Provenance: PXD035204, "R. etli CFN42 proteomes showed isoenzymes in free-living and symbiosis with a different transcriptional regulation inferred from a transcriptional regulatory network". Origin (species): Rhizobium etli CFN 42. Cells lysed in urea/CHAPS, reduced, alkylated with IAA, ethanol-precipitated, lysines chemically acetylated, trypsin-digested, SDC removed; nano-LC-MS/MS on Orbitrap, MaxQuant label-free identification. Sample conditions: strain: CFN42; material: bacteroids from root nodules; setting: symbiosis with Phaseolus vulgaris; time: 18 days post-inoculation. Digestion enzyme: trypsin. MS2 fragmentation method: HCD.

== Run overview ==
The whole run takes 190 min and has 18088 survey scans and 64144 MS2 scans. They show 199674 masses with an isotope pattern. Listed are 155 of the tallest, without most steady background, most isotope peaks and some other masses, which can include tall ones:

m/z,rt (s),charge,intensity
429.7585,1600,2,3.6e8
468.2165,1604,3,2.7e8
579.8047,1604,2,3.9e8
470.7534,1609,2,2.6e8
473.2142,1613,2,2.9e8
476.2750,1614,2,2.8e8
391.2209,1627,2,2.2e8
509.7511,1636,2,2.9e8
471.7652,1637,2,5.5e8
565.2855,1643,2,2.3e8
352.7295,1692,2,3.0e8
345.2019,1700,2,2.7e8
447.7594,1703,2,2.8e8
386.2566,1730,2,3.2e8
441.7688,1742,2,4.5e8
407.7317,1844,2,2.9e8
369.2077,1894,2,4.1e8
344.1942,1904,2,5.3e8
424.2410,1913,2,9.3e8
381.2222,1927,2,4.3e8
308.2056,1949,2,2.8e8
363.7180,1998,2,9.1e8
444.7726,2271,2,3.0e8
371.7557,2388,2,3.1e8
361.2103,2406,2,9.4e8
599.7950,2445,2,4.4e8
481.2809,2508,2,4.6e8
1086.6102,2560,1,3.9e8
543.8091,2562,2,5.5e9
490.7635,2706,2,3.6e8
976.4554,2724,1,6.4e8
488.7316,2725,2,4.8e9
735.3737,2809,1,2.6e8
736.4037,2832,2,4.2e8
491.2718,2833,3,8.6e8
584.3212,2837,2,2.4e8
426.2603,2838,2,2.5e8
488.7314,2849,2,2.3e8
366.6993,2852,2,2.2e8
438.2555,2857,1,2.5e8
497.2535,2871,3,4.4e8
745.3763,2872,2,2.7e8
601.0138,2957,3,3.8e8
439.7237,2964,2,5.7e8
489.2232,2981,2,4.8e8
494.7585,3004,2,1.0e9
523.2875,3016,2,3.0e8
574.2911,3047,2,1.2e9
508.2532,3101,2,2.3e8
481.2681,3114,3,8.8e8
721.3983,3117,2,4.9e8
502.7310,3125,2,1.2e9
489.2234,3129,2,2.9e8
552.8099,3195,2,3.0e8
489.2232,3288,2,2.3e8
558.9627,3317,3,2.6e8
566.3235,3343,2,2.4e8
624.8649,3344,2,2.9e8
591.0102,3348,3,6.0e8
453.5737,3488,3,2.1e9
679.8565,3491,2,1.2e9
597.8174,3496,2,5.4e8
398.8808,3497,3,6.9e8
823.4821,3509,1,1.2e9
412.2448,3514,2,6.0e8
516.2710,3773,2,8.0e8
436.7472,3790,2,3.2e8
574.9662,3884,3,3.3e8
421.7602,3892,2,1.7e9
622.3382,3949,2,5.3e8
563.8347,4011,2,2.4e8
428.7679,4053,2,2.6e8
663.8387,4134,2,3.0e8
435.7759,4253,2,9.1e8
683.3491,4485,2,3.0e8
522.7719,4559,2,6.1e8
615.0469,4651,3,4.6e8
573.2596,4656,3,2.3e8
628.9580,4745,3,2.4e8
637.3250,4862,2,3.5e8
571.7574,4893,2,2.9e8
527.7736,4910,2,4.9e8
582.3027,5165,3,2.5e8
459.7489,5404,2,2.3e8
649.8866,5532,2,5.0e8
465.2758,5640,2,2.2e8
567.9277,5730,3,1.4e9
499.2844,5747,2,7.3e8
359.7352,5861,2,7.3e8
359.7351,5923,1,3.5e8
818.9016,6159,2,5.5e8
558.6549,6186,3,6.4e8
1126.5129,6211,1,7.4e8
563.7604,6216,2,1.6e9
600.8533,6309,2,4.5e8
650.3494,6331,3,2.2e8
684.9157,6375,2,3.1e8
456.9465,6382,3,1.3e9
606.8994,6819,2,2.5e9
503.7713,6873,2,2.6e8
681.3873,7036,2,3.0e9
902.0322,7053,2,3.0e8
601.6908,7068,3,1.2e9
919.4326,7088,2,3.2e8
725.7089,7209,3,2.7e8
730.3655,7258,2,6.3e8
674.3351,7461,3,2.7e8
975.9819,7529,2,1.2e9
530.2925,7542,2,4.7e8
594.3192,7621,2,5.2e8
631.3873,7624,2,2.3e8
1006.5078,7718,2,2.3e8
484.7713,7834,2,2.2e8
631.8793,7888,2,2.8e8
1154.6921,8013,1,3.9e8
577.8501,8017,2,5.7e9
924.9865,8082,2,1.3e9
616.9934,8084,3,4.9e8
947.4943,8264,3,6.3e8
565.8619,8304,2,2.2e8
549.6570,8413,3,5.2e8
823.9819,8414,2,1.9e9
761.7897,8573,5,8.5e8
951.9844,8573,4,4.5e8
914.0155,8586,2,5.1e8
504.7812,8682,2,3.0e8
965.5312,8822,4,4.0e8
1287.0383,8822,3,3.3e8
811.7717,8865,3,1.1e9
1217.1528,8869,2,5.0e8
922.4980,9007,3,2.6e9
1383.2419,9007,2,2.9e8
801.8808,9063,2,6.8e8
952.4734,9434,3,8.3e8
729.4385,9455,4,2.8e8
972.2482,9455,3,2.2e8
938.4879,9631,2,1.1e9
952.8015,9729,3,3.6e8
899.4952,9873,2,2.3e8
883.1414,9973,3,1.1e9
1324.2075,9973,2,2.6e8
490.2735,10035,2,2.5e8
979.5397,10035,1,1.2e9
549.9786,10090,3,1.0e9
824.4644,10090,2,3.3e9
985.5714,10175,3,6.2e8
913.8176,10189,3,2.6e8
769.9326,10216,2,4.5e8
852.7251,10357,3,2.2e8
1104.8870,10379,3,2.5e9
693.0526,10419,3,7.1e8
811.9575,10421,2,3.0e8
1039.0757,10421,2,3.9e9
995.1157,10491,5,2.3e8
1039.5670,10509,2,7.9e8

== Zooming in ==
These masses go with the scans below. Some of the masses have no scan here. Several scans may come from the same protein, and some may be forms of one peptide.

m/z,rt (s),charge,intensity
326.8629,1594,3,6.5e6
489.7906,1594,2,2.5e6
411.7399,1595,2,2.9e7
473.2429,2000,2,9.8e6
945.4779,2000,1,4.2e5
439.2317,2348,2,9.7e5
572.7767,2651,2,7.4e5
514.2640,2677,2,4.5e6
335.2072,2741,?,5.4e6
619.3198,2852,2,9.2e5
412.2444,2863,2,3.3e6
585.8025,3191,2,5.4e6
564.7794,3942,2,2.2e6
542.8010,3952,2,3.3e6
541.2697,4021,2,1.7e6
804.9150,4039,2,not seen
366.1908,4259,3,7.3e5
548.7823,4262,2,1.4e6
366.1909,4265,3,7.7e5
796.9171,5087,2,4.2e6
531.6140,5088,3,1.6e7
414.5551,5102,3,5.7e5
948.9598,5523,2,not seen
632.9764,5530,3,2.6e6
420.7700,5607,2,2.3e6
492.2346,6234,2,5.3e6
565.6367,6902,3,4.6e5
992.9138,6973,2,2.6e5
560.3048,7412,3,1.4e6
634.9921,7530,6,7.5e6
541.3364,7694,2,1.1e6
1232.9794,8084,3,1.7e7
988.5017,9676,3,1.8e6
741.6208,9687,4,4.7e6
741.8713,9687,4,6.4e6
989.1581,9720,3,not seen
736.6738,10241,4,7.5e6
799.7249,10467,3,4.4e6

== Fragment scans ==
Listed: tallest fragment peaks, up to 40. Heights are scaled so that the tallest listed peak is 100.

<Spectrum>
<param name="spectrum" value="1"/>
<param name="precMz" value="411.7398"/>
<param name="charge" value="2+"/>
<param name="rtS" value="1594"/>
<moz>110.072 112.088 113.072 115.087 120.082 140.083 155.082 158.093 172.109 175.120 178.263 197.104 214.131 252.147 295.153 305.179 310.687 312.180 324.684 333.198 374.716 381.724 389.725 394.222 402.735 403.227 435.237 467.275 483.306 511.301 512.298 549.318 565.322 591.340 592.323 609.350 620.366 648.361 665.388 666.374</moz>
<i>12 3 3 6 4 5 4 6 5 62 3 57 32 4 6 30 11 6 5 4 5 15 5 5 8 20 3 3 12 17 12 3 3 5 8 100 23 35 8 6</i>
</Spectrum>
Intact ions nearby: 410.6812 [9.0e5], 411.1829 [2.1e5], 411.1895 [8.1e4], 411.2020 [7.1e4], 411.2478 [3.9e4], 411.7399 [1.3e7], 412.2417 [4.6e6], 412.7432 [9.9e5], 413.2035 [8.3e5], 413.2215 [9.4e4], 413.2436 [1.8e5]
First choice: GRPTVHR (toss-up, 40%); alternatively other (toss-up, 60%)
From: Farnesyltranstransferase protein (RHE_PD00244, Q8KLD2), if the peptide is right
Identified fragments: 175.12 is y1, 312.18 is y2, 512.30 is y4, 609.35 is y5, 305.18 is y5^2, 214.13 is b2, 511.30 is b5, 648.36 is b6, 324.68 is b6^2, 158.09 is y1-NH3, 295.15 is y2-NH3, 591.34 is y5-H2O, 592.32 is y5-NH3, 374.72 is y6-NH3^2, 197.10 is b2-NH3, 394.22 is b4-H2O, 483.31 is a5, 620.37 is a6, 402.74 is parent-H2O^2, 403.23 is parent-NH3^2, 435.24 is internal-PTVH, 110.07 is imm. H, 112.09 is imm. R-NH3

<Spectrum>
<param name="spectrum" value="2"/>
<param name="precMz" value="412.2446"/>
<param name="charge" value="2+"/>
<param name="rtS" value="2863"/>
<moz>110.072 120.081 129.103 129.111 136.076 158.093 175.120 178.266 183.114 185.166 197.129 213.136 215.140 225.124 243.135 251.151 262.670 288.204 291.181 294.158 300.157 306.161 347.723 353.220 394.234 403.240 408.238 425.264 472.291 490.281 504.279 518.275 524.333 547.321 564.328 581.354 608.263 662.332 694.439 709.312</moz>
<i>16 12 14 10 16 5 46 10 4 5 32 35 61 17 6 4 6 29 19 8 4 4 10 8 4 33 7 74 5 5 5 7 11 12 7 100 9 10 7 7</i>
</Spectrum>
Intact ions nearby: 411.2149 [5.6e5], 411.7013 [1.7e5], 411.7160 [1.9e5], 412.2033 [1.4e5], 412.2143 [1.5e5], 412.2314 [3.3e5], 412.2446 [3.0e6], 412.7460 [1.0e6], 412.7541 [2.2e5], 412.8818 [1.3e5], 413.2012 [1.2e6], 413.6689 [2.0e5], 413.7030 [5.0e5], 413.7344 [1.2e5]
First choice: ELGVHIR (near certain, 99%)
From: Hypothetical conserved protein (RHE_PD00070, Q8KL01)
Identified fragments: 175.12 is y1, 288.20 is y2, 425.26 is y3, 524.33 is y4, 262.67 is y4^2, 581.35 is y5, 291.18 is y5^2, 694.44 is y6, 347.72 is y6^2, 243.14 is b2, 300.16 is b3, 158.09 is y1-NH3, 408.24 is y3-NH3, 564.33 is y5-NH3, 225.12 is b2-H2O, 518.28 is b5-H2O, 215.14 is a2, 403.24 is parent-H2O^2, 251.15 is internal-HI, 294.16 is internal-GVH, 110.07 is imm. H

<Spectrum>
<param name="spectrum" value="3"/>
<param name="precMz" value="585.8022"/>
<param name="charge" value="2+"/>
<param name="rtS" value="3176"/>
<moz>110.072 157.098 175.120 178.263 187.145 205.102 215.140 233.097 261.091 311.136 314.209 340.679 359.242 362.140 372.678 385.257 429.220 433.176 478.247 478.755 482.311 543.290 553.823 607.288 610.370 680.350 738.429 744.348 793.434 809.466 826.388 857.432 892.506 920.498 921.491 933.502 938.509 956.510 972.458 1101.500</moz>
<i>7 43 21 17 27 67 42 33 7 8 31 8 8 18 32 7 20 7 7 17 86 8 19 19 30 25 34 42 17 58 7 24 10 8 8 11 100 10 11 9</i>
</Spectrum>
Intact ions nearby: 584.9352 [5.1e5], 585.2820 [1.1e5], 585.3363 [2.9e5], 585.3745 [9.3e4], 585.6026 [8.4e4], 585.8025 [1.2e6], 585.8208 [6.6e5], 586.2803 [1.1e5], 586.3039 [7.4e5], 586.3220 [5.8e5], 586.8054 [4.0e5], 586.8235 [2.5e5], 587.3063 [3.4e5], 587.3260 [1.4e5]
First choice: TMEAQQPPIR (near certain, 99%)
From: Phenylalanine--tRNA ligase alpha subunit (pheS, Q2KDK0)
Identified fragments: 175.12 is y1, 385.26 is y3, 482.31 is y4, 610.37 is y5, 738.43 is y6, 809.47 is y7, 938.51 is y8, 233.10 is b2, 362.14 is b3, 433.18 is b4, 920.50 is y8-H2O, 921.49 is y8-NH3, 205.10 is a2, 261.09 is internal-ME
Likely co-fragmented peptide: TLVIHEVM[Oxidation]GR (2+), giving 215.14 is b2, 314.21 is b3, 478.25 is y4, 607.29 is y5, 744.35 is y6, 857.43 is y7

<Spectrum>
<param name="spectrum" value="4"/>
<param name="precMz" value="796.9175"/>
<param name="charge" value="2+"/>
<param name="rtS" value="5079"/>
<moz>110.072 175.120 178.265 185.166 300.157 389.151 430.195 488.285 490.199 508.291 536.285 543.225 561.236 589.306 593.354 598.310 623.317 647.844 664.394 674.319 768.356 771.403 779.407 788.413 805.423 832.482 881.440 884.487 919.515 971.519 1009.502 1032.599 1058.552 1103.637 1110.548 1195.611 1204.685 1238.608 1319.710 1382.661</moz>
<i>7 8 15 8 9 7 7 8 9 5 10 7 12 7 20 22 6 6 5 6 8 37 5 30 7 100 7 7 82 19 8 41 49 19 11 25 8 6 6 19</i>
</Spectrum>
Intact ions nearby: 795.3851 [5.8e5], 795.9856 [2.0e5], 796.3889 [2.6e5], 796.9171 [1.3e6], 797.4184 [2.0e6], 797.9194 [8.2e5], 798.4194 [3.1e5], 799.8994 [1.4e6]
First choice: AAMDTALSPAAPAHLR (near certain, 99%)
From: Farnesyltranstransferase protein (RHE_PD00244, Q8KLD2)
Identified fragments: 175.12 is y1, 593.35 is y5, 664.39 is y6, 832.48 is y8, 919.52 is y9, 1032.60 is y10, 1103.64 is y11, 1204.69 is y12, 1319.71 is y13, 389.15 is b4, 490.20 is b5, 561.24 is b6, 674.32 is b7, 508.29 is y10-NH3^2, 543.23 is b6-H2O, 110.07 is imm. H
Likely co-fragmented peptide: EGIVHSSIPADELAR (2+), giving 300.16 is b3, 488.29 is y4, 536.29 is b5, 623.32 is b6, 771.40 is y7, 884.49 is y8, 971.52 is y9, 1058.55 is y10, 1195.61 is y11

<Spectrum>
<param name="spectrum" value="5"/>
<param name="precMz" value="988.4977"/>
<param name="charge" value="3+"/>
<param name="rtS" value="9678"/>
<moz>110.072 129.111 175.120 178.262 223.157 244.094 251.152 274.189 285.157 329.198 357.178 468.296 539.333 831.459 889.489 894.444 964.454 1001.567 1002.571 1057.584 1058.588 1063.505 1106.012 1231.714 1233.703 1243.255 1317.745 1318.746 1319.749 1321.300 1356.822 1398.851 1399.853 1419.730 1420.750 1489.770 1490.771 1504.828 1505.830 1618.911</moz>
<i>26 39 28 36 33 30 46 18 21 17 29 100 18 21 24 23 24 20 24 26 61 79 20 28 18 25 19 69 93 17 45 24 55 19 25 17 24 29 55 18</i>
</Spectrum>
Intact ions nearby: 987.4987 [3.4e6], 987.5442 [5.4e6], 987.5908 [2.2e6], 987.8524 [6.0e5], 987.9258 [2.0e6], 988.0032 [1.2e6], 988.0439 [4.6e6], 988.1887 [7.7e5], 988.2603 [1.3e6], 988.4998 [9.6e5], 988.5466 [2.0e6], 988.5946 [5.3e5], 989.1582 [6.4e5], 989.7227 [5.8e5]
First choice: AAAAIELLHC[Carbamidomethyl]ASLVHDDLPC[Carbamidomethyl]FDNAALR (toss-up, 60%); alternatively other (toss-up, 40%)
From: Farnesyltranstransferase protein (RHE_PD00244, Q8KLD2), if the peptide is right
Identified fragments: 175.12 is y1, 1063.51 is y9, 1106.01 is y19^2, 285.16 is b4, 894.44 is b17^2, 110.07 is imm. H

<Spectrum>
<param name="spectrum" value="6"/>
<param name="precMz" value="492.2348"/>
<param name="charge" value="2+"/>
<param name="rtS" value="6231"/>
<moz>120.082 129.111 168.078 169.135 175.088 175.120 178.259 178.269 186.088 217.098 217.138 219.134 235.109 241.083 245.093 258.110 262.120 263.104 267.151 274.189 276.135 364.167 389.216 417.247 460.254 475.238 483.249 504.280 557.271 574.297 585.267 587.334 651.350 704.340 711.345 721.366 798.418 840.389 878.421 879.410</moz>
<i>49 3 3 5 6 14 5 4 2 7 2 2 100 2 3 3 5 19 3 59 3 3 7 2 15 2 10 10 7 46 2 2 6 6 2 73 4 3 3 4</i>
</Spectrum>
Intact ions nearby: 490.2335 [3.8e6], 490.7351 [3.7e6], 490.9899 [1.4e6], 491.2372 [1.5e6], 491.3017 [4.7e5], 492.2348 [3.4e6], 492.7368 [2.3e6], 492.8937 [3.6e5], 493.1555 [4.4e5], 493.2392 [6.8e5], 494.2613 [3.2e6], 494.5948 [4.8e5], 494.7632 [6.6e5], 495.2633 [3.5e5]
First choice: DFFNADVR (near certain, 99%)
From: Phenylalanine--tRNA ligase alpha subunit (pheS, Q2KDK0)
Identified fragments: 175.12 is y1, 274.19 is y2, 389.22 is y3, 460.25 is y4, 574.30 is y5, 721.37 is y6, 263.10 is b2, 557.27 is y5-NH3, 704.34 is y6-NH3, 245.09 is b2-H2O, 235.11 is a2, 186.09 is internal-NA, 262.12 is internal-FN, 120.08 is imm. F

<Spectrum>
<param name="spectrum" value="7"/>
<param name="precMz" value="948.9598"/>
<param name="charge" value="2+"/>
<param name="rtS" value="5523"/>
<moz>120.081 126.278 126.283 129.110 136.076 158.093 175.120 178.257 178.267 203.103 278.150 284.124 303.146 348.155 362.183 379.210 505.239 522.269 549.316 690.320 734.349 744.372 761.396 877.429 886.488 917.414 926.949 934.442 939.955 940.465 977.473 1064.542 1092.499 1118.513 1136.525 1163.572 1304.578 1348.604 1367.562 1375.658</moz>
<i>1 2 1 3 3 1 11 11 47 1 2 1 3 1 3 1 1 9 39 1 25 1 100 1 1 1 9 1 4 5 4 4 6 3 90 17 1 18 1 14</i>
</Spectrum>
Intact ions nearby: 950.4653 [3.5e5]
First choice: TTYRPDSVTDPDAVGFR (near certain, 99%)
From: Uronate isomerase (uxaC, Q2KE20)
Identified fragments: 175.12 is y1, 379.21 is y3, 549.32 is y5, 761.40 is y7, 977.47 is y9, 1163.57 is y11, 1375.66 is y13, 203.10 is b2, 522.27 is b4, 734.35 is b6, 1136.53 is b10, 1348.60 is b12, 158.09 is y1-NH3, 362.18 is y3-NH3, 744.37 is y7-NH3, 348.16 is b3-H2O, 505.24 is b4-NH3, 1118.51 is b10-H2O, 939.96 is parent-H2O^2, 284.12 is internal-PDA, 120.08 is imm. F, 136.08 is imm. Y, 940.47 is parent-H2O^2 iso1

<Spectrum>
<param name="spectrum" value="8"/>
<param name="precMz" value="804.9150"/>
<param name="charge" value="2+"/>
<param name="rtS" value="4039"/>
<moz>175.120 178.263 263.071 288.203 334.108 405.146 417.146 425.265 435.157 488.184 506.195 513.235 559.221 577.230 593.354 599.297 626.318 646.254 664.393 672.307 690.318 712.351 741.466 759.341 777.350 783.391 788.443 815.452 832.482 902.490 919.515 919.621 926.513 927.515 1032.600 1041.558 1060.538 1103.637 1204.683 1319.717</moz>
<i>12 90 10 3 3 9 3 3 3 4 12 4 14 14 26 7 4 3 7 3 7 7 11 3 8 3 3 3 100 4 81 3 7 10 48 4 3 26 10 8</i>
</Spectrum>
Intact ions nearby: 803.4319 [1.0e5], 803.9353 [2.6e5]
Relative to scan 4, this peptide measures about 15.99 Da heavier. Shared peaks include that scan's y5, y6, y8, y9, y10, y11, y12 and y13. Shifted by that mass: scan 4's b4 to 405.15, b5 to 506.20, b6 to 577.23, b7 to 690.32.
First choice: AAM[Oxidation]DTALSPAAPAHLR (near certain, 99%)
From: Farnesyltranstransferase protein (RHE_PD00244, Q8KLD2)
Identified fragments: 175.12 is y1, 288.20 is y2, 425.27 is y3, 593.35 is y5, 664.39 is y6, 832.48 is y8, 919.52 is y9, 1032.60 is y10, 1103.64 is y11, 1204.68 is y12, 1319.72 is y13, 405.15 is b4, 506.20 is b5, 577.23 is b6, 690.32 is b7, 777.35 is b8, 815.45 is y8-NH3, 902.49 is y9-NH3, 488.18 is b5-H2O, 513.24 is b6-CH4SO, 559.22 is b6-H2O, 626.32 is b7-CH4SO, 672.31 is b7-H2O, 759.34 is b8-H2O, 263.07 is internal-M[Oxidation]D, 334.11 is internal-AM[Oxidation]D, 435.16 is internal-AM[Oxidation]DT

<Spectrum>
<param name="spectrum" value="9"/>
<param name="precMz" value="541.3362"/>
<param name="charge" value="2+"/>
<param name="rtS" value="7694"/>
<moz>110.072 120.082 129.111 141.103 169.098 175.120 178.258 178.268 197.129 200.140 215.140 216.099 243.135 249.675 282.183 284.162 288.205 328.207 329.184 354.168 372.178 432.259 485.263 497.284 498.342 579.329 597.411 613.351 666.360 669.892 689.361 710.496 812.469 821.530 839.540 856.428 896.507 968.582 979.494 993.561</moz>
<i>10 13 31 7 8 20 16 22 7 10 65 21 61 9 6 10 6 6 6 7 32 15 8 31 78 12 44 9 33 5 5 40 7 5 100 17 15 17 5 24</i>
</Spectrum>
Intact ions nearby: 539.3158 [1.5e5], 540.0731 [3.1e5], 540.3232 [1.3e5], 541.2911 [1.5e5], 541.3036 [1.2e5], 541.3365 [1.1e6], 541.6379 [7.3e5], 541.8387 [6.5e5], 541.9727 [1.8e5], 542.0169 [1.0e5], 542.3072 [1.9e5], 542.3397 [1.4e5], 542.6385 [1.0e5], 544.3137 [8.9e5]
First choice: LEEIVPIIR (near certain, 99%)
From: Hypothetical conserved protein (RHE_PD00070, Q8KL01)
Identified fragments: 175.12 is y1, 288.21 is y2, 498.34 is y4, 249.68 is y4^2, 597.41 is y5, 710.50 is y6, 839.54 is y7, 968.58 is y8, 243.14 is b2, 372.18 is b3, 485.26 is b4, 821.53 is y7-H2O, 354.17 is b3-H2O, 215.14 is a2, 197.13 is internal-VP

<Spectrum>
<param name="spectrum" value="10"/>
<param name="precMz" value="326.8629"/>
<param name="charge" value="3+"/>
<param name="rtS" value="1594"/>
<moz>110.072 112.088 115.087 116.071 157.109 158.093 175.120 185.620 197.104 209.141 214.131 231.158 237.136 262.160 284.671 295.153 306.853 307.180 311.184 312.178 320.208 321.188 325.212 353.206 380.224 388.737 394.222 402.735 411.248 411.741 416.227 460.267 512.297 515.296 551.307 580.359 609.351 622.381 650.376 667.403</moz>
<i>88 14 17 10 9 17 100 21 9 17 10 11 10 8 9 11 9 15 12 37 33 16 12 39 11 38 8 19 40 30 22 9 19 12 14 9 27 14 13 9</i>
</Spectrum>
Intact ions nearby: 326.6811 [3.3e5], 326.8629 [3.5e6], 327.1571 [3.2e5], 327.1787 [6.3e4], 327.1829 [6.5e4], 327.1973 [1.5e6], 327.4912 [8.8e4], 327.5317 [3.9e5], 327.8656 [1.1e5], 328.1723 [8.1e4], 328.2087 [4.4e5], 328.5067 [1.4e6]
First choice: RGRPTVHR (near certain, 99%)
From: Farnesyltranstransferase protein (RHE_PD00244, Q8KLD2)
Identified fragments: 175.12 is y1, 312.18 is y2, 411.25 is y3, 512.30 is y4, 609.35 is y5, 411.74 is y7^2, 214.13 is b2, 185.62 is b3^2, 284.67 is b5^2, 667.40 is b6, 402.74 is b7^2, 157.11 is y1-H2O, 158.09 is y1-NH3, 295.15 is y2-NH3, 394.22 is y3-NH3, 197.10 is b2-NH3, 353.21 is b3-NH3, 551.31 is b5-NH3, 650.38 is b6-NH3, 321.19 is parent-NH3^3, 209.14 is internal-VH-CO, 237.14 is internal-VH, 311.18 is internal-GRP, 110.07 is imm. H, 112.09 is imm. R-NH3

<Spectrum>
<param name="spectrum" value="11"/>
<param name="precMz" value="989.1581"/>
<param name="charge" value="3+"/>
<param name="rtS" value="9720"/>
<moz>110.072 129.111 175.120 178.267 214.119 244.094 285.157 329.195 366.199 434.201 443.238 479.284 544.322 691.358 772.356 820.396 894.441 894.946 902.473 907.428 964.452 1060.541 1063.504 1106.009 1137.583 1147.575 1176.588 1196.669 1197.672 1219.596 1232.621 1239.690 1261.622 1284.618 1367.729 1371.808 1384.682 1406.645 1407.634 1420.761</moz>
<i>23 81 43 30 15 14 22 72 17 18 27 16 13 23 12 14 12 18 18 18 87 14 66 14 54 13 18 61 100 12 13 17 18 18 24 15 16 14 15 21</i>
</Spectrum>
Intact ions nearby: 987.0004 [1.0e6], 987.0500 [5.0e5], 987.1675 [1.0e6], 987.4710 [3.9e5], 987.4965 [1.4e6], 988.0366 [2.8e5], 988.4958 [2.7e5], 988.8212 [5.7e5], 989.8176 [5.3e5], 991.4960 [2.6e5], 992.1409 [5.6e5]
First choice: AAAAIELLHC[Carbamidomethyl]ASLVHDDLPC[Carbamidomethyl]FDNAALR as its M+2 isotope (very likely, 90%)
From: Farnesyltranstransferase protein (RHE_PD00244, Q8KLD2)
Identified fragments: 175.12 is y1, 544.32 is y5, 1063.50 is y9, 1176.59 is y10, 1406.65 is y12, 772.36 is y13^2, 1106.01 is y19^2, 214.12 is b3, 285.16 is b4, 1420.76 is b14, 894.44 is b17^2, 110.07 is imm. H, 894.95 is b17^2 iso1

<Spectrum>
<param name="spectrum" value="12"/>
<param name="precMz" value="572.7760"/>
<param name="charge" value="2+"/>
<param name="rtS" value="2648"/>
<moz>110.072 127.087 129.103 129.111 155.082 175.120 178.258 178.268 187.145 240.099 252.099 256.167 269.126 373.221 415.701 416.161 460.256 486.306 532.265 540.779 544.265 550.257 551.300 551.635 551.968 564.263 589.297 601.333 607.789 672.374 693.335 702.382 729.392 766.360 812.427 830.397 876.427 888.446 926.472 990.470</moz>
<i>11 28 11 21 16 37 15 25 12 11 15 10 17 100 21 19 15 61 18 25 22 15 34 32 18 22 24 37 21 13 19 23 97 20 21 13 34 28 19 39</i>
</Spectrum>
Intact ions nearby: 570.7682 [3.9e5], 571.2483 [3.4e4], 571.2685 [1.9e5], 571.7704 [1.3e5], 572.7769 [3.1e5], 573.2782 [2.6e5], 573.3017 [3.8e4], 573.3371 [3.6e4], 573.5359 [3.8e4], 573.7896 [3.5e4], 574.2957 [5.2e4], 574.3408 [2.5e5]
First choice: GPNM[Oxidation]GADIPTR (near certain, 99%)
From: Uronate isomerase (uxaC, Q2KE20)
Identified fragments: 175.12 is y1, 373.22 is y3, 486.31 is y4, 601.33 is y5, 672.37 is y6, 729.39 is y7, 876.43 is y8, 990.47 is y9, 544.27 is y10^2, 155.08 is b2, 269.13 is b3, 416.16 is b4, 812.43 is y8-CH4SO, 926.47 is y9-CH4SO, 252.10 is b3-NH3, 127.09 is a2, 540.78 is parent-CH4SO^2, 564.26 is parent-NH3^2
Likely co-fragmented peptide: EQGEIEGEVR (2+), giving 460.26 is y4, 589.30 is y5, 702.38 is y6, 888.45 is y8

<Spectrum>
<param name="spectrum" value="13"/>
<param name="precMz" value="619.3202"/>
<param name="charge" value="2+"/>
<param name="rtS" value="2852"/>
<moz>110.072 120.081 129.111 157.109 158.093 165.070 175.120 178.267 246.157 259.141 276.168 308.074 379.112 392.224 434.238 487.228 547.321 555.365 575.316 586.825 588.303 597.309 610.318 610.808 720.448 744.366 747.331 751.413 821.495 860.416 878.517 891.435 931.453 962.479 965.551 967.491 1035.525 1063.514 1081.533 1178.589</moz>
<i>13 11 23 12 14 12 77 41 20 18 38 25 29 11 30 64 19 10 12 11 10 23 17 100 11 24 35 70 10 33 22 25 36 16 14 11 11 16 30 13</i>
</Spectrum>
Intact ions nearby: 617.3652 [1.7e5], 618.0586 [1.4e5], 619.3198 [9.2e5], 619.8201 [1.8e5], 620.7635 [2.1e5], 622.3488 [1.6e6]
First choice: RNTDSGLFATR (near certain, 99%)
From: Uronate isomerase (uxaC, Q2KE20)
Identified fragments: 175.12 is y1, 276.17 is y2, 751.41 is y7, 967.49 is y9, 1081.53 is y10, 487.23 is b4, 744.37 is b7, 891.44 is b8, 962.48 is b9, 1063.51 is b10, 157.11 is y1-H2O, 158.09 is y1-NH3, 259.14 is y2-NH3, 1035.53 is a10, 610.32 is parent-H2O^2, 610.81 is parent-NH3^2, 120.08 is imm. F

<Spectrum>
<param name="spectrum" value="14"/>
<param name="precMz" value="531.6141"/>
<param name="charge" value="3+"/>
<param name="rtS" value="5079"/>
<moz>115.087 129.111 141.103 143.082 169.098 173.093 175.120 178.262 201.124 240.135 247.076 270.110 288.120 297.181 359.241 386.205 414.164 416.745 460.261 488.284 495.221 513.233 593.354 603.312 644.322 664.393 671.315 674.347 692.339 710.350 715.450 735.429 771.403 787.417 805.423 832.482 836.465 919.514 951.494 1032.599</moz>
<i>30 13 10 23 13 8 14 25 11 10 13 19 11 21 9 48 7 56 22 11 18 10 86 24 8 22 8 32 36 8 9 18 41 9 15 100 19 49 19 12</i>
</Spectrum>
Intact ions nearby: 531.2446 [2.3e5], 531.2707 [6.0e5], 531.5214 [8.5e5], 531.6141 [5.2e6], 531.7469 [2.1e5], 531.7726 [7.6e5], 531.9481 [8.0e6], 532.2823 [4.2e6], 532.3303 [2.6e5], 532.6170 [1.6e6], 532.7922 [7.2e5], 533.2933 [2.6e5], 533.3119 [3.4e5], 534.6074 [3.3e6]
The same neutral mass as scan 4, in a different charge state and at about the same time. Recurring here: that scan's y1, y5, y6, y8, y9 and y10.
First choice: AAMDTALSPAAPAHLR (near certain, 99%)
From: Farnesyltranstransferase protein (RHE_PD00244, Q8KLD2)
Identified fragments: 175.12 is y1, 593.35 is y5, 297.18 is y5^2, 664.39 is y6, 735.43 is y7, 832.48 is y8, 416.75 is y8^2, 919.51 is y9, 460.26 is y9^2, 1032.60 is y10, 143.08 is b2, 115.09 is a2, 141.10 is internal-PA-CO, 169.10 is internal-PA, 173.09 is internal-TA, 201.12 is internal-LS, 240.14 is internal-PAA, 247.08 is internal-MD, 270.11 is internal-DTA-H2O, 288.12 is internal-DTA
Likely co-fragmented peptide: EGIVHSSIPADELAR (3+), giving 359.24 is y3, 488.28 is y4, 603.31 is y5, 674.35 is y6, 710.35 is b7, 771.40 is y7

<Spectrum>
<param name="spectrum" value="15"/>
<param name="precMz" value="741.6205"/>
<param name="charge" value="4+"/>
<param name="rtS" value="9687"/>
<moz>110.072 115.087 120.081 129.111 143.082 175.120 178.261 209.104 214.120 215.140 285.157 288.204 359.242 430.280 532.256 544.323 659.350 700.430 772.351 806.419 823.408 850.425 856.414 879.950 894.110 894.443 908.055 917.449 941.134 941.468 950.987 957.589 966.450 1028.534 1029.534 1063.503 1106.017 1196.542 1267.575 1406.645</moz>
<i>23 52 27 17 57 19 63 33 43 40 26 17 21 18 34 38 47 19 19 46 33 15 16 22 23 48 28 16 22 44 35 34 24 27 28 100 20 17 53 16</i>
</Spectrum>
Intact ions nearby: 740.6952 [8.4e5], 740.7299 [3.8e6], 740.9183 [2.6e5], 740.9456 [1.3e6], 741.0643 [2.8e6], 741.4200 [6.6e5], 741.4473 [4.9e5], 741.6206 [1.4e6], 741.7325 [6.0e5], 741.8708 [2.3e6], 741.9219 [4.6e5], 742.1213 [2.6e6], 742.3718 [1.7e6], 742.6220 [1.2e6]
First choice: AAAAIELLHC[Carbamidomethyl]ASLVHDDLPC[Carbamidomethyl]FDNAALR (near certain, 99%)
From: Farnesyltranstransferase protein (RHE_PD00244, Q8KLD2)
Identified fragments: 175.12 is y1, 288.20 is y2, 359.24 is y3, 430.28 is y4, 544.32 is y5, 659.35 is y6, 806.42 is y7, 966.45 is y8, 1063.50 is y9, 532.26 is y9^2, 1406.65 is y12, 772.35 is y13^2, 1106.02 is y19^2, 917.45 is y24^3, 941.13 is y25^3, 143.08 is b2, 214.12 is b3, 285.16 is b4, 894.44 is b17^2, 950.99 is b18^2, 115.09 is a2, 110.07 is imm. H, 120.08 is imm. F, 941.47 is y25^3 iso1

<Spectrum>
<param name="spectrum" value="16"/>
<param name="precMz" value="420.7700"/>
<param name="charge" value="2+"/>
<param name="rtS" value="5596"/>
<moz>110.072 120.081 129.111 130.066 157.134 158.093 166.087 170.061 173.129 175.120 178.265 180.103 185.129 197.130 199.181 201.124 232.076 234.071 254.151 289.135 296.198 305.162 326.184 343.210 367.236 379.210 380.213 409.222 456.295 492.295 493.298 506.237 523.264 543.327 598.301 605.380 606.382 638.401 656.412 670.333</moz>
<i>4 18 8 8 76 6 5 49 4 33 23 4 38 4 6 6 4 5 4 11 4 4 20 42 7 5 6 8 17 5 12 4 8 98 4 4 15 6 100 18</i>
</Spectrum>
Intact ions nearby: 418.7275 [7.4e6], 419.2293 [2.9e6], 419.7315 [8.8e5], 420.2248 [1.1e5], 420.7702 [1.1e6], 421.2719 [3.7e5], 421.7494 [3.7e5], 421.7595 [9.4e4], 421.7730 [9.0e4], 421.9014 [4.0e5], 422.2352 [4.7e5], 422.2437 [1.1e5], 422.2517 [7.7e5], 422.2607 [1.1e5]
First choice: ALLSIPAR (near certain, 99%)
From: Uronate isomerase (uxaC, Q2KE20)
Identified fragments: 175.12 is y1, 343.21 is y3, 456.30 is y4, 543.33 is y5, 656.41 is y6, 185.13 is b2, 158.09 is y1-NH3, 326.18 is y3-NH3, 638.40 is y6-H2O, 367.24 is b4-H2O, 157.13 is a2, 173.13 is internal-LS-CO, 201.12 is internal-LS

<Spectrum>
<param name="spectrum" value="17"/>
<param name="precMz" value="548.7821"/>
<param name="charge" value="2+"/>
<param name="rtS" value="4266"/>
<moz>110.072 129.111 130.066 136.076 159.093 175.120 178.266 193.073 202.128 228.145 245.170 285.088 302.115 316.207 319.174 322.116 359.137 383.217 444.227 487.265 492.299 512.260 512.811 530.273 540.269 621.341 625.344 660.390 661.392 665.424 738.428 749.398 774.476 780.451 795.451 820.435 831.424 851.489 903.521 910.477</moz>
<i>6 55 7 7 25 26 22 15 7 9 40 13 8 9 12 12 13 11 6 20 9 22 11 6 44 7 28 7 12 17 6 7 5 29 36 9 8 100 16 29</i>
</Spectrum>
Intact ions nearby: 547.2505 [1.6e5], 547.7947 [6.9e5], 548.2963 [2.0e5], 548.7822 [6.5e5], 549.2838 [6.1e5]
First choice: WDGLIEAHR (near certain, 99%)
From: Uronate isomerase (uxaC, Q2KE20)
Identified fragments: 175.12 is y1, 383.22 is y3, 512.26 is y4, 625.34 is y5, 738.43 is y6, 795.45 is y7, 910.48 is y8, 302.12 is b2, 359.14 is b3, 540.27 is parent-NH3^2, 110.07 is imm. H, 159.09 is imm. W

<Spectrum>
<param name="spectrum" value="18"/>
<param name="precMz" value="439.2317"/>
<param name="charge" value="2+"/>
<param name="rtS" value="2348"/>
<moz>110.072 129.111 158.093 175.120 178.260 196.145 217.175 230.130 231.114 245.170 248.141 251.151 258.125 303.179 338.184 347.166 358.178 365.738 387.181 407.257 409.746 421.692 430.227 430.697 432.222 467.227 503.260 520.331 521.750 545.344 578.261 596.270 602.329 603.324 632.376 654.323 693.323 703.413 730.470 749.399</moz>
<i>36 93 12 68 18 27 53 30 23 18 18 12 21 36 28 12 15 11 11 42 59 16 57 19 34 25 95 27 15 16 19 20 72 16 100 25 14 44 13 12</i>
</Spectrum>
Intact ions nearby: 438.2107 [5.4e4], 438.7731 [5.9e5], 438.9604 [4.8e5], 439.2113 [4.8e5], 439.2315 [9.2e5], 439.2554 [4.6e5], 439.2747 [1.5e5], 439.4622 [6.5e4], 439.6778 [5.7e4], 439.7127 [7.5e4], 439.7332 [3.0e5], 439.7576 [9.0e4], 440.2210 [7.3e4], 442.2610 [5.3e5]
First choice: QFVAEGAR (near certain, 99%)
From: Probable NAD/NADP dependent oxidoreductase protein (RHE_PF00142, Q2JZF3)
Identified fragments: 175.12 is y1, 303.18 is y3, 432.22 is y4, 503.26 is y5, 602.33 is y6, 749.40 is y7, 158.09 is y1-NH3, 258.13 is b2-H2O, 358.18 is b3-NH3, 248.14 is a2, 430.23 is parent-H2O^2

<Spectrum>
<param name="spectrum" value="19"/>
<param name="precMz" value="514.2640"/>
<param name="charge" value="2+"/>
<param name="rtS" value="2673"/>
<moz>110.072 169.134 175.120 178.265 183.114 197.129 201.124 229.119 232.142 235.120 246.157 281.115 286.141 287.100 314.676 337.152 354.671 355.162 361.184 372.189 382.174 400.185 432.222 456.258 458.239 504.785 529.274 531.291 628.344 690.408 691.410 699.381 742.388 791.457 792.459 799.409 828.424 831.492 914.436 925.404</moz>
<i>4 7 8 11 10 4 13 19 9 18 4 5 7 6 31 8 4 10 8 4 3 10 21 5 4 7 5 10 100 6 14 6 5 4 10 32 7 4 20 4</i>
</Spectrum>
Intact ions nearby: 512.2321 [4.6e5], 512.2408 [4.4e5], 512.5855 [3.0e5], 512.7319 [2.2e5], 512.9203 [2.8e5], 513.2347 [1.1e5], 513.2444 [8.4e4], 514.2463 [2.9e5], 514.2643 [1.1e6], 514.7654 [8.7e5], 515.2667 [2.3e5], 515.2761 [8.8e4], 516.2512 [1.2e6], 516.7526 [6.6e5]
First choice: LDGNPVAEGR (near certain, 99%)
From: Uronate isomerase (uxaC, Q2KE20)
Identified fragments: 175.12 is y1, 232.14 is y2, 361.18 is y3, 432.22 is y4, 531.29 is y5, 628.34 is y6, 314.68 is y6^2, 742.39 is y7, 799.41 is y8, 914.44 is y9, 229.12 is b2, 286.14 is b3, 400.19 is b4, 382.17 is b4-H2O, 201.12 is a2, 372.19 is a4, 169.13 is internal-PV-CO, 197.13 is internal-PV, 287.10 is internal-DGN
Likely co-fragmented peptide: VTEGLAPGER (2+), giving 458.24 is y4, 529.27 is y5, 699.38 is y7, 828.42 is y8

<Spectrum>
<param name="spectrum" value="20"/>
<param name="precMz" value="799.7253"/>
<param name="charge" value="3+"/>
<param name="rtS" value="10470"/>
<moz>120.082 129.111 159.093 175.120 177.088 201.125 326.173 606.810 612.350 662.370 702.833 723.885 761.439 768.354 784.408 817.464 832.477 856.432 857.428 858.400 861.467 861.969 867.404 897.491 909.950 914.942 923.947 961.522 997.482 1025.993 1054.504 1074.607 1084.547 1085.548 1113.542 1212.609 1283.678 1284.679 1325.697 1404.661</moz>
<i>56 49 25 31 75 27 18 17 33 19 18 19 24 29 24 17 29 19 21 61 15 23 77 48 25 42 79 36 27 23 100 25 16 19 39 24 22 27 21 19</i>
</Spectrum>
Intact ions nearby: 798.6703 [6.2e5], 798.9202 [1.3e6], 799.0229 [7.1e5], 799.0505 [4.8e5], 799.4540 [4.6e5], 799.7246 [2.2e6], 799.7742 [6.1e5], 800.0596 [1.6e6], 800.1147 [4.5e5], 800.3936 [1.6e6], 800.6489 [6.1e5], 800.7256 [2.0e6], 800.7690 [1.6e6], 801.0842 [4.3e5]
First choice: WMTHYGFRPLDMPTLFGGLSA (very likely, 90%)
From: Phenylalanine--tRNA ligase alpha subunit (pheS, Q2KDK0)
Identified fragments: 177.09 is y2, 1404.66 is b11, 702.83 is b11^2, 768.35 is b12^2, 867.40 is b14^2, 923.95 is b15^2, 997.48 is b16^2, 1025.99 is b17^2, 1054.50 is b18^2, 858.40 is b14-H2O^2, 914.94 is b15-H2O^2, 201.13 is internal-LS, 326.17 is internal-PLD, 120.08 is imm. F, 159.09 is imm. W

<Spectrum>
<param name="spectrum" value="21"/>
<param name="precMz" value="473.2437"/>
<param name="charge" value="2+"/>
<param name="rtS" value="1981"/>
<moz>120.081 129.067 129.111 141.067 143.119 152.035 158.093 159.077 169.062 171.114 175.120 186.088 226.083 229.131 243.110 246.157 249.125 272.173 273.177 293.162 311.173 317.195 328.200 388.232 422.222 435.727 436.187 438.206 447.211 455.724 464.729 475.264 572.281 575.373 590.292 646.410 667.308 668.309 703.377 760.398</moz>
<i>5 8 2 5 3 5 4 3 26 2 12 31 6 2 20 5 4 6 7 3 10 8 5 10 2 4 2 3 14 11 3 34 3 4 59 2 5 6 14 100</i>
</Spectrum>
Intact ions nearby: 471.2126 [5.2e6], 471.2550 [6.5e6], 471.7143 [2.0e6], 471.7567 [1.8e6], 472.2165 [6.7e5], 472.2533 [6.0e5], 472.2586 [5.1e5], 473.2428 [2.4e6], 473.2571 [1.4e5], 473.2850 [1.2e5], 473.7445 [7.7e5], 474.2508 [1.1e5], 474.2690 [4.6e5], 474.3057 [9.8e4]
First choice: GQGLDSAAAR (near certain, 99%)
From: Farnesyltranstransferase protein (RHE_PD00244, Q8KLD2)
Identified fragments: 175.12 is y1, 246.16 is y2, 317.20 is y3, 388.23 is y4, 475.26 is y5, 590.29 is y6, 703.38 is y7, 760.40 is y8, 186.09 is b2, 243.11 is b3, 229.13 is y2-NH3, 572.28 is y6-H2O, 435.73 is y9-H2O^2, 169.06 is b2-NH3, 226.08 is b3-NH3, 158.09 is a2, 464.73 is parent-NH3^2, 141.07 is internal-SA-H2O, 143.12 is internal-GL-CO, 159.08 is internal-SA, 171.11 is internal-GL

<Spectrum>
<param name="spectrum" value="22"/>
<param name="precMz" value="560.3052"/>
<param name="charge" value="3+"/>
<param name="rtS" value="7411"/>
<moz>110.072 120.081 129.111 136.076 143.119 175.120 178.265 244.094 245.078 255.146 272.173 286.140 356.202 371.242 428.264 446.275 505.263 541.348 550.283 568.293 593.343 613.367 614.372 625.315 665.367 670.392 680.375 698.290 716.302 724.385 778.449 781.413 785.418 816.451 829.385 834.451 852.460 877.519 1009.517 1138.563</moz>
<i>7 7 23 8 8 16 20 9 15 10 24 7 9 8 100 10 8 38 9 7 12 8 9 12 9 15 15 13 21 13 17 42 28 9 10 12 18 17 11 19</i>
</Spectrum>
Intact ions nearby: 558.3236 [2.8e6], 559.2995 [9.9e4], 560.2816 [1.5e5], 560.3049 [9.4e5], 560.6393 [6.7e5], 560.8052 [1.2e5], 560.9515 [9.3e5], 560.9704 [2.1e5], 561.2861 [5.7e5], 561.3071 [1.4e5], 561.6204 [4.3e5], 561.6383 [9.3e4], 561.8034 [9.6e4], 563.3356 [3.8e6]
First choice: MLHSVGVGLDELGVPR (near certain, 99%)
From: Uronate isomerase (uxaC, Q2KE20)
Identified fragments: 175.12 is y1, 272.17 is y2, 371.24 is y3, 428.26 is y4, 541.35 is y5, 670.39 is y6, 785.42 is y7, 568.29 is b5, 625.32 is b6, 724.39 is b7, 781.41 is b8, 1009.52 is b10, 505.26 is b10^2, 1138.56 is b11, 255.15 is y2-NH3, 550.28 is b5-H2O, 245.08 is internal-DE, 286.14 is internal-GLD, 110.07 is imm. H
Likely co-fragmented peptide: HFAGSDTLATSFALSR (3+), giving 446.28 is y4, 593.34 is y5, 680.38 is y6, 716.30 is b7, 829.39 is b8, 852.46 is y8

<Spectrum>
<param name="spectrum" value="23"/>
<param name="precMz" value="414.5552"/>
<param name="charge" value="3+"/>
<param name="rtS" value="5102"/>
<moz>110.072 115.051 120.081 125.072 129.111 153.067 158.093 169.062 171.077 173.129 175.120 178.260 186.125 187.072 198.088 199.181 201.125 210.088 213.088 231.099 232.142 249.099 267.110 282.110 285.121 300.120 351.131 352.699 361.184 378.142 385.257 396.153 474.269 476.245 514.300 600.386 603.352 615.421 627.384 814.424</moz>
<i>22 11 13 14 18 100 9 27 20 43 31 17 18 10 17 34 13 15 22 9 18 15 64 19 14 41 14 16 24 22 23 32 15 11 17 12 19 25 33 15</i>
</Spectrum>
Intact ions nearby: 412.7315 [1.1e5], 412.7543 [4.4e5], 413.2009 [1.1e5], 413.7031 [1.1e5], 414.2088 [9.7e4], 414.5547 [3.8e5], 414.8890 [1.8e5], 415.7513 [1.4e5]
First choice: LIHWAM[Oxidation]IEGR (very likely, 90%)
From: Dithiol-disulfide isomerase protein (Involved in polyketide biosynthesis) (RHE_CH02098, Q2K8F4)
Identified fragments: 175.12 is y1, 232.14 is y2, 361.18 is y3, 474.27 is y4, 158.09 is y1-NH3, 814.42 is y7-CH4SO, 603.35 is b5-H2O, 199.18 is a2, 110.07 is imm. H

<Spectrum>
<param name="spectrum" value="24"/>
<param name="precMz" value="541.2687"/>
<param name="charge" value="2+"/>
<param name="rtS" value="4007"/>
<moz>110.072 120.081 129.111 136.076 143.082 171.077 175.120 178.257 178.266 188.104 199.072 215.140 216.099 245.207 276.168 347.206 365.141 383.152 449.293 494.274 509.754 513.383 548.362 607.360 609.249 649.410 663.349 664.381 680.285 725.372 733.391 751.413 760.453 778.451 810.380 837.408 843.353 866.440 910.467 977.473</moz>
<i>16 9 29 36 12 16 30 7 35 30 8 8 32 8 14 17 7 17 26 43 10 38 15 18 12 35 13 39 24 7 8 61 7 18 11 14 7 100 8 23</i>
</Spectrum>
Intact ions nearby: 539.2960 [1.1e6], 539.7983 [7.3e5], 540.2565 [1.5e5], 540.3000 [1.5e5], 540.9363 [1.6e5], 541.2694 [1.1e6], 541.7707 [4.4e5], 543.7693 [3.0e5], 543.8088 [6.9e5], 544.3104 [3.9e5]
Compared with scan 13, this peptide measures about 156.10 Da lighter. The peaks in common include scan 13's y1, y2 and y7.
First choice: NTDSGLFATR (near certain, 99%)
From: Uronate isomerase (uxaC, Q2KE20)
Identified fragments: 175.12 is y1, 276.17 is y2, 347.21 is y3, 494.27 is y4, 607.36 is y5, 664.38 is y6, 751.41 is y7, 866.44 is y8, 216.10 is b2, 199.07 is b2-NH3, 188.10 is a2, 120.08 is imm. F

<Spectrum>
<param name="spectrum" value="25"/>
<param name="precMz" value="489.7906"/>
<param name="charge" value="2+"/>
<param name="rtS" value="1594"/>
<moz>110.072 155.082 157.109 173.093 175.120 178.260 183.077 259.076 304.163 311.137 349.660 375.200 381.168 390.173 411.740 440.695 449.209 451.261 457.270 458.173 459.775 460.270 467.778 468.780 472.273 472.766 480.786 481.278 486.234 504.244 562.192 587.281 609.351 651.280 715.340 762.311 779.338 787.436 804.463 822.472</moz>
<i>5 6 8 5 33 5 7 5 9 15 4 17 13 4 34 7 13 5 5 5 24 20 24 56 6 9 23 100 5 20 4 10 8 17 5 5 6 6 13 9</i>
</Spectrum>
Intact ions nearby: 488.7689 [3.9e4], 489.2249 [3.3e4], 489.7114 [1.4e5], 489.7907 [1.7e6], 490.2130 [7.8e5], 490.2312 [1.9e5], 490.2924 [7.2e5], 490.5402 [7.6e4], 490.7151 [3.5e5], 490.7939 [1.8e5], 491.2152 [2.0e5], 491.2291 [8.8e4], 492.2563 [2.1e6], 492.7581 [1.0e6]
Same neutral mass as scan 10, in a different charge state and at about the same time. Recurring here: scan 10's y1, y5 and y7^2.
First choice: RGRPTVHR (very likely, 90%)
From: Farnesyltranstransferase protein (RHE_PD00244, Q8KLD2)
Identified fragments: 175.12 is y1, 609.35 is y5, 822.47 is y7, 411.74 is y7^2, 804.46 is b7, 157.11 is y1-H2O, 787.44 is b7-NH3, 480.79 is parent-H2O^2, 481.28 is parent-NH3^2, 110.07 is imm. H

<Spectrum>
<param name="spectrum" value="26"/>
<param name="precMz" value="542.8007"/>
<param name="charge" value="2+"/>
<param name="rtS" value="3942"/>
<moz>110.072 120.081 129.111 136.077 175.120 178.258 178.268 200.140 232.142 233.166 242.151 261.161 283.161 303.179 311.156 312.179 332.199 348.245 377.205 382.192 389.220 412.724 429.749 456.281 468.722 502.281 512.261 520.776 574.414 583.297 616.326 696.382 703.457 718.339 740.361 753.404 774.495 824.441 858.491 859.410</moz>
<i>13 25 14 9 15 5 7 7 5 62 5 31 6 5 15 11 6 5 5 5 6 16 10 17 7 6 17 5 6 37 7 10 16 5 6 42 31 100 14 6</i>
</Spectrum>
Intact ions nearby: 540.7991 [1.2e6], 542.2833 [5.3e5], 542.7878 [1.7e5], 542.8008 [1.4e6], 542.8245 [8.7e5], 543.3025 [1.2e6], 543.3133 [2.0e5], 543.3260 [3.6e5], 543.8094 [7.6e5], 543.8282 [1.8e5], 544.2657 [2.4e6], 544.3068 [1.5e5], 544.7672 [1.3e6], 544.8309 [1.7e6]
First choice: FLAGLAAEHR (near certain, 99%)
From: Uronate isomerase (uxaC, Q2KE20)
Identified fragments: 175.12 is y1, 312.18 is y2, 512.26 is y4, 583.30 is y5, 696.38 is y6, 753.40 is y7, 377.21 is y7^2, 824.44 is y8, 412.72 is y8^2, 261.16 is b2, 332.20 is b3, 389.22 is b4, 233.17 is a2, 242.15 is internal-LAG, 110.07 is imm. H, 120.08 is imm. F

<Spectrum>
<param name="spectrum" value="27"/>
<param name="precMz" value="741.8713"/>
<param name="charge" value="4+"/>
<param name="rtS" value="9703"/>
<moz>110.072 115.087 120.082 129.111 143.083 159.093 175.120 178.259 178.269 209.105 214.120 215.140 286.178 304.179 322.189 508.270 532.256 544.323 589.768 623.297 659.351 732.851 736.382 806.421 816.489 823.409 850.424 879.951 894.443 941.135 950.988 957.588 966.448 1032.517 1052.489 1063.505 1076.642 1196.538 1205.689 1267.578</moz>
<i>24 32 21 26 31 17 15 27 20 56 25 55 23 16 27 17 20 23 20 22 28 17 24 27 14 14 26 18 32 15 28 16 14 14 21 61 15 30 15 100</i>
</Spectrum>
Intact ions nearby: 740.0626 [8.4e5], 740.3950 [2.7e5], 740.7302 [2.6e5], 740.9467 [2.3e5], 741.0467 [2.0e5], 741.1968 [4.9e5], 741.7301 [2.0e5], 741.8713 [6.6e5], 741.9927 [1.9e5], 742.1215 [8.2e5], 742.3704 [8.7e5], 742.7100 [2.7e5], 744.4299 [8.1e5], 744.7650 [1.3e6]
First choice: AAAAIELLHC[Carbamidomethyl]ASLVHDDLPC[Carbamidomethyl]FDNAALR as its M+1 isotope (very likely, 90%)
From: Farnesyltranstransferase protein (RHE_PD00244, Q8KLD2)
Identified fragments: 175.12 is y1, 544.32 is y5, 659.35 is y6, 806.42 is y7, 966.45 is y8, 1063.51 is y9, 532.26 is y9^2, 941.14 is y25^3, 143.08 is b2, 214.12 is b3, 894.44 is b17^2, 950.99 is b18^2, 115.09 is a2, 110.07 is imm. H, 120.08 is imm. F

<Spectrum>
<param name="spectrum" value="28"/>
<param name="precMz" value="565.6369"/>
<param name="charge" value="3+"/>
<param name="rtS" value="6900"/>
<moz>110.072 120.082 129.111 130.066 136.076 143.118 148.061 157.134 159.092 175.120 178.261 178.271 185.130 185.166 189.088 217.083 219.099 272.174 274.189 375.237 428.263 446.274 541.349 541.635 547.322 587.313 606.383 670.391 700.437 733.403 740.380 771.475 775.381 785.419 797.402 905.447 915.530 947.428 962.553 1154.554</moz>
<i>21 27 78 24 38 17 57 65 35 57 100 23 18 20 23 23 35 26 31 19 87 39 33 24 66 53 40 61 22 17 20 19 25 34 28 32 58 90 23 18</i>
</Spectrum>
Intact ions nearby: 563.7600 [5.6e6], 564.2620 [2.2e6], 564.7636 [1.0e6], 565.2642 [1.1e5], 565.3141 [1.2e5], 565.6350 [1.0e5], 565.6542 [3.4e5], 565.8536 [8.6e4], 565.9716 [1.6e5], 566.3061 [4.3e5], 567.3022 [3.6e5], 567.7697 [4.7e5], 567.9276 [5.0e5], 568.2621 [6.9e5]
Against scan 22, the neutral mass is about 16.00 Da heavier. Shared peaks include that scan's y1, y2, y4, y5, y6 and y7. Shifted by that mass: that scan's b7 to 740.38, b8 to 797.40, b11 to 1154.55.
First choice: M[Oxidation]LHSVGVGLDELGVPR (near certain, 99%)
From: Uronate isomerase (uxaC, Q2KE20)
Identified fragments: 175.12 is y1, 272.17 is y2, 428.26 is y4, 541.35 is y5, 670.39 is y6, 785.42 is y7, 740.38 is b7, 797.40 is b8, 1154.55 is b11, 733.40 is b8-CH4SO, 110.07 is imm. H

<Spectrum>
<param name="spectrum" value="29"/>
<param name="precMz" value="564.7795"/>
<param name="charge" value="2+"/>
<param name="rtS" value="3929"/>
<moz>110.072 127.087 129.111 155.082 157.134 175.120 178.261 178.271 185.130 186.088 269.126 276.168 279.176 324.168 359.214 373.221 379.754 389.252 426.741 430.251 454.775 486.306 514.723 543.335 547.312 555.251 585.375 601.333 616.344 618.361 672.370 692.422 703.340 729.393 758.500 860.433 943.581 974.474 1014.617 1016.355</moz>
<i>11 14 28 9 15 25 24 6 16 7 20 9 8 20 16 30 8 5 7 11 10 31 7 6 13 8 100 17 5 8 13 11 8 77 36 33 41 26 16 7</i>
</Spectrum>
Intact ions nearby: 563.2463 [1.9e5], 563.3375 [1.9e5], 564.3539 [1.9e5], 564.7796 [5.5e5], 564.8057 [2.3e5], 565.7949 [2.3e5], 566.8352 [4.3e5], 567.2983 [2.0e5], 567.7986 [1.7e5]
Against scan 12, the neutral mass is about 15.99 Da lighter. Recurring here: scan 12's b2, b3, y1, y3, y4, y5, y6 and y7. Shifted by that mass: that scan's y8 to 860.43, y9 to 974.47.
First choice: GPNMGADIPTR (near certain, 99%)
From: Uronate isomerase (uxaC, Q2KE20)
Identified fragments: 175.12 is y1, 276.17 is y2, 373.22 is y3, 486.31 is y4, 601.33 is y5, 672.37 is y6, 729.39 is y7, 860.43 is y8, 974.47 is y9, 155.08 is b2, 269.13 is b3, 127.09 is a2

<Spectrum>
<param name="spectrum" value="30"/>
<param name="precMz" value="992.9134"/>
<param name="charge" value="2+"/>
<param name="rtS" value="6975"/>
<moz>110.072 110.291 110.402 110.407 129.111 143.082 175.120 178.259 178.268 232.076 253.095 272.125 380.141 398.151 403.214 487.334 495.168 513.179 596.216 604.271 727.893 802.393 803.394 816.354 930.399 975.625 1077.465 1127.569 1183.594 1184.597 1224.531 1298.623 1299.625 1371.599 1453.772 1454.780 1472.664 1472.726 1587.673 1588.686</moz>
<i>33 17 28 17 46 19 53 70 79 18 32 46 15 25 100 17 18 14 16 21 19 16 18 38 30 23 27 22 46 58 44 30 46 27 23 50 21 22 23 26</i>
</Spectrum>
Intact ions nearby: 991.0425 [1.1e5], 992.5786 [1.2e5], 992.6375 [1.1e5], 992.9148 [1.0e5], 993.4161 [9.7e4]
First choice: EMHDTFFFNPDENGER (near certain, 99%)
From: Phenylalanine--tRNA ligase alpha subunit (pheS, Q2KDK0)
Identified fragments: 175.12 is y1, 604.27 is y5, 816.35 is y7, 930.40 is y8, 1077.47 is y9, 1224.53 is y10, 1371.60 is y11, 1472.66 is y12, 1587.67 is y13, 398.15 is b3, 513.18 is b4, 380.14 is b3-H2O, 495.17 is b4-H2O, 596.22 is b5-H2O, 110.07 is imm. H, 1588.69 is y13 iso1

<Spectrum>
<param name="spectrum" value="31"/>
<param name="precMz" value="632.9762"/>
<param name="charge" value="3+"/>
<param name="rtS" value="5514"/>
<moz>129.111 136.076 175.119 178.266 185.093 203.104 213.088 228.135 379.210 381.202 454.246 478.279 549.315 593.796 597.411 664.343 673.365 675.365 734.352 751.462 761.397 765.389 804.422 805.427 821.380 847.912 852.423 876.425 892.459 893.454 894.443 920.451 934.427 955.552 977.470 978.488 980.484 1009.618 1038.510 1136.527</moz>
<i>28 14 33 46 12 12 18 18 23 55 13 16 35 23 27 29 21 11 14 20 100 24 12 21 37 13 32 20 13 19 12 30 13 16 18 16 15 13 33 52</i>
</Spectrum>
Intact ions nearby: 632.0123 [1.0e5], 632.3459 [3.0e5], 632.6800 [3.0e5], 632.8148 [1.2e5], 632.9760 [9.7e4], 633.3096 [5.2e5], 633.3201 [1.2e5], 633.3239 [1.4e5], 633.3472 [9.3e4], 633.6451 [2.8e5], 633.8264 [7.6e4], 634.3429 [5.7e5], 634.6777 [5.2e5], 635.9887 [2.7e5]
Same neutral mass as scan 7, in a different charge state and at about the same time. Recurring here: scan 7's b2, b6, b10, y1, y3, y5, y7 and y9.
First choice: TTYRPDSVTDPDAVGFR (near certain, 99%)
From: Uronate isomerase (uxaC, Q2KE20)
Identified fragments: 175.12 is y1, 379.21 is y3, 478.28 is y4, 549.32 is y5, 664.34 is y6, 761.40 is y7, 381.20 is y7^2, 876.43 is y8, 977.47 is y9, 847.91 is y15^2, 203.10 is b2, 734.35 is b6, 821.38 is b7, 920.45 is b8, 1136.53 is b10, 185.09 is b2-H2O, 892.46 is a8, 213.09 is internal-PD, 228.14 is internal-AVG, 136.08 is imm. Y

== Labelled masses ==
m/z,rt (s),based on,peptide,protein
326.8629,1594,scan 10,RGRPTVHR,Farnesyltranstransferase protein (Q8KLD2)
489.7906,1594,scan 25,RGRPTVHR,Farnesyltranstransferase protein (Q8KLD2)
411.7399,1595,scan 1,GRPTVHR (only a guess),"Farnesyltranstransferase protein (Q8KLD2), if the peptide is right"
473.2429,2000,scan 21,GQGLDSAAAR,Farnesyltranstransferase protein (Q8KLD2)
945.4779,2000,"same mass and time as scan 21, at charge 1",GQGLDSAAAR,Farnesyltranstransferase protein (Q8KLD2)
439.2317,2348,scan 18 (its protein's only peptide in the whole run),QFVAEGAR,Probable NAD/NADP dependent oxidoreductase protein (Q2JZF3) (rests on one peptide)
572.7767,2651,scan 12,GPNM[Oxidation]GADIPTR,uxaC
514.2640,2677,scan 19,LDGNPVAEGR,uxaC
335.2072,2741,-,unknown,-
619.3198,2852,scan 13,RNTDSGLFATR,uxaC
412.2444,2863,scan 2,ELGVHIR,Hypothetical conserved protein (Q8KL01)
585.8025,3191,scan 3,TMEAQQPPIR,pheS
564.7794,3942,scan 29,GPNMGADIPTR,uxaC
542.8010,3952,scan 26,FLAGLAAEHR,uxaC
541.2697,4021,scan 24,NTDSGLFATR,uxaC
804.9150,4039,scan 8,AAM[Oxidation]DTALSPAAPAHLR,Farnesyltranstransferase protein (Q8KLD2)
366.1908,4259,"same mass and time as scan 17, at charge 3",WDGLIEAHR,uxaC
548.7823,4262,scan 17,WDGLIEAHR,uxaC
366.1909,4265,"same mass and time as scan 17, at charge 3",WDGLIEAHR,uxaC
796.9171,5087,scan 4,AAMDTALSPAAPAHLR,Farnesyltranstransferase protein (Q8KLD2)
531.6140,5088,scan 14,AAMDTALSPAAPAHLR,Farnesyltranstransferase protein (Q8KLD2)
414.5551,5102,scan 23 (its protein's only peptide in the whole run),LIHWAM[Oxidation]IEGR,Dithiol-disulfide isomerase protein (Involved in polyketide biosynthesis) (Q2K8F4) (rests on one peptide)
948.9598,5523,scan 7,TTYRPDSVTDPDAVGFR,uxaC
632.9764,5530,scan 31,TTYRPDSVTDPDAVGFR,uxaC
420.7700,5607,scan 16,ALLSIPAR,uxaC
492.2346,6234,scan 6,DFFNADVR,pheS
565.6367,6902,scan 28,M[Oxidation]LHSVGVGLDELGVPR,uxaC
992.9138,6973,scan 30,EMHDTFFFNPDENGER,pheS
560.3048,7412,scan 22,MLHSVGVGLDELGVPR,uxaC
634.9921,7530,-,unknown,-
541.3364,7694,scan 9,LEEIVPIIR,Hypothetical conserved protein (Q8KL01)
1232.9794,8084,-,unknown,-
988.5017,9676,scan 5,AAAAIELLHC[Carbamidomethyl]ASLVHDDLPC[Carbamidomethyl]FDNAALR (uncertain),"Farnesyltranstransferase protein (Q8KLD2), if the peptide is right"
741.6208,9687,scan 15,AAAAIELLHC[Carbamidomethyl]ASLVHDDLPC[Carbamidomethyl]FDNAALR,Farnesyltranstransferase protein (Q8KLD2)
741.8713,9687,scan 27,AAAAIELLHC[Carbamidomethyl]ASLVHDDLPC[Carbamidomethyl]FDNAALR as its M+1 isotope,Farnesyltranstransferase protein (Q8KLD2)
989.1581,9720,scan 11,AAAAIELLHC[Carbamidomethyl]ASLVHDDLPC[Carbamidomethyl]FDNAALR as its M+2 isotope,Farnesyltranstransferase protein (Q8KLD2)
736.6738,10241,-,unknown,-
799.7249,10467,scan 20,WMTHYGFRPLDMPTLFGGLSA,pheS

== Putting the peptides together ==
- Scans 2 and 9: 2 peptides of Hypothetical conserved protein (RHE_PD00070, Q8KL01). These scans cover residues 128-134 and 159-167 of its 249 residues.
- Scans 3, 6, 20 and 30: 4 peptides of Phenylalanine--tRNA ligase alpha subunit (pheS, Q2KDK0). These scans cover residues 155-170, 184-193 and 332-360 of its 360 residues.
- Scans 4, 8, 10, 11, 14, 15, 21, 25 and 27: 4 peptides of Farnesyltranstransferase protein (RHE_PD00244, Q8KLD2). These scans cover residues 23-38, 75-109 and 248-257 of its 309 residues. Scans 1 and 5 may belong here too.
- Scans 7, 12, 13, 16, 17, 19, 22, 24, 26, 28, 29 and 31: 9 peptides of Uronate isomerase (uxaC, Q2KE20). These scans cover residues 71-96, 194-210, 227-235, 313-334, 420-427 and 438-447 of its 471 residues.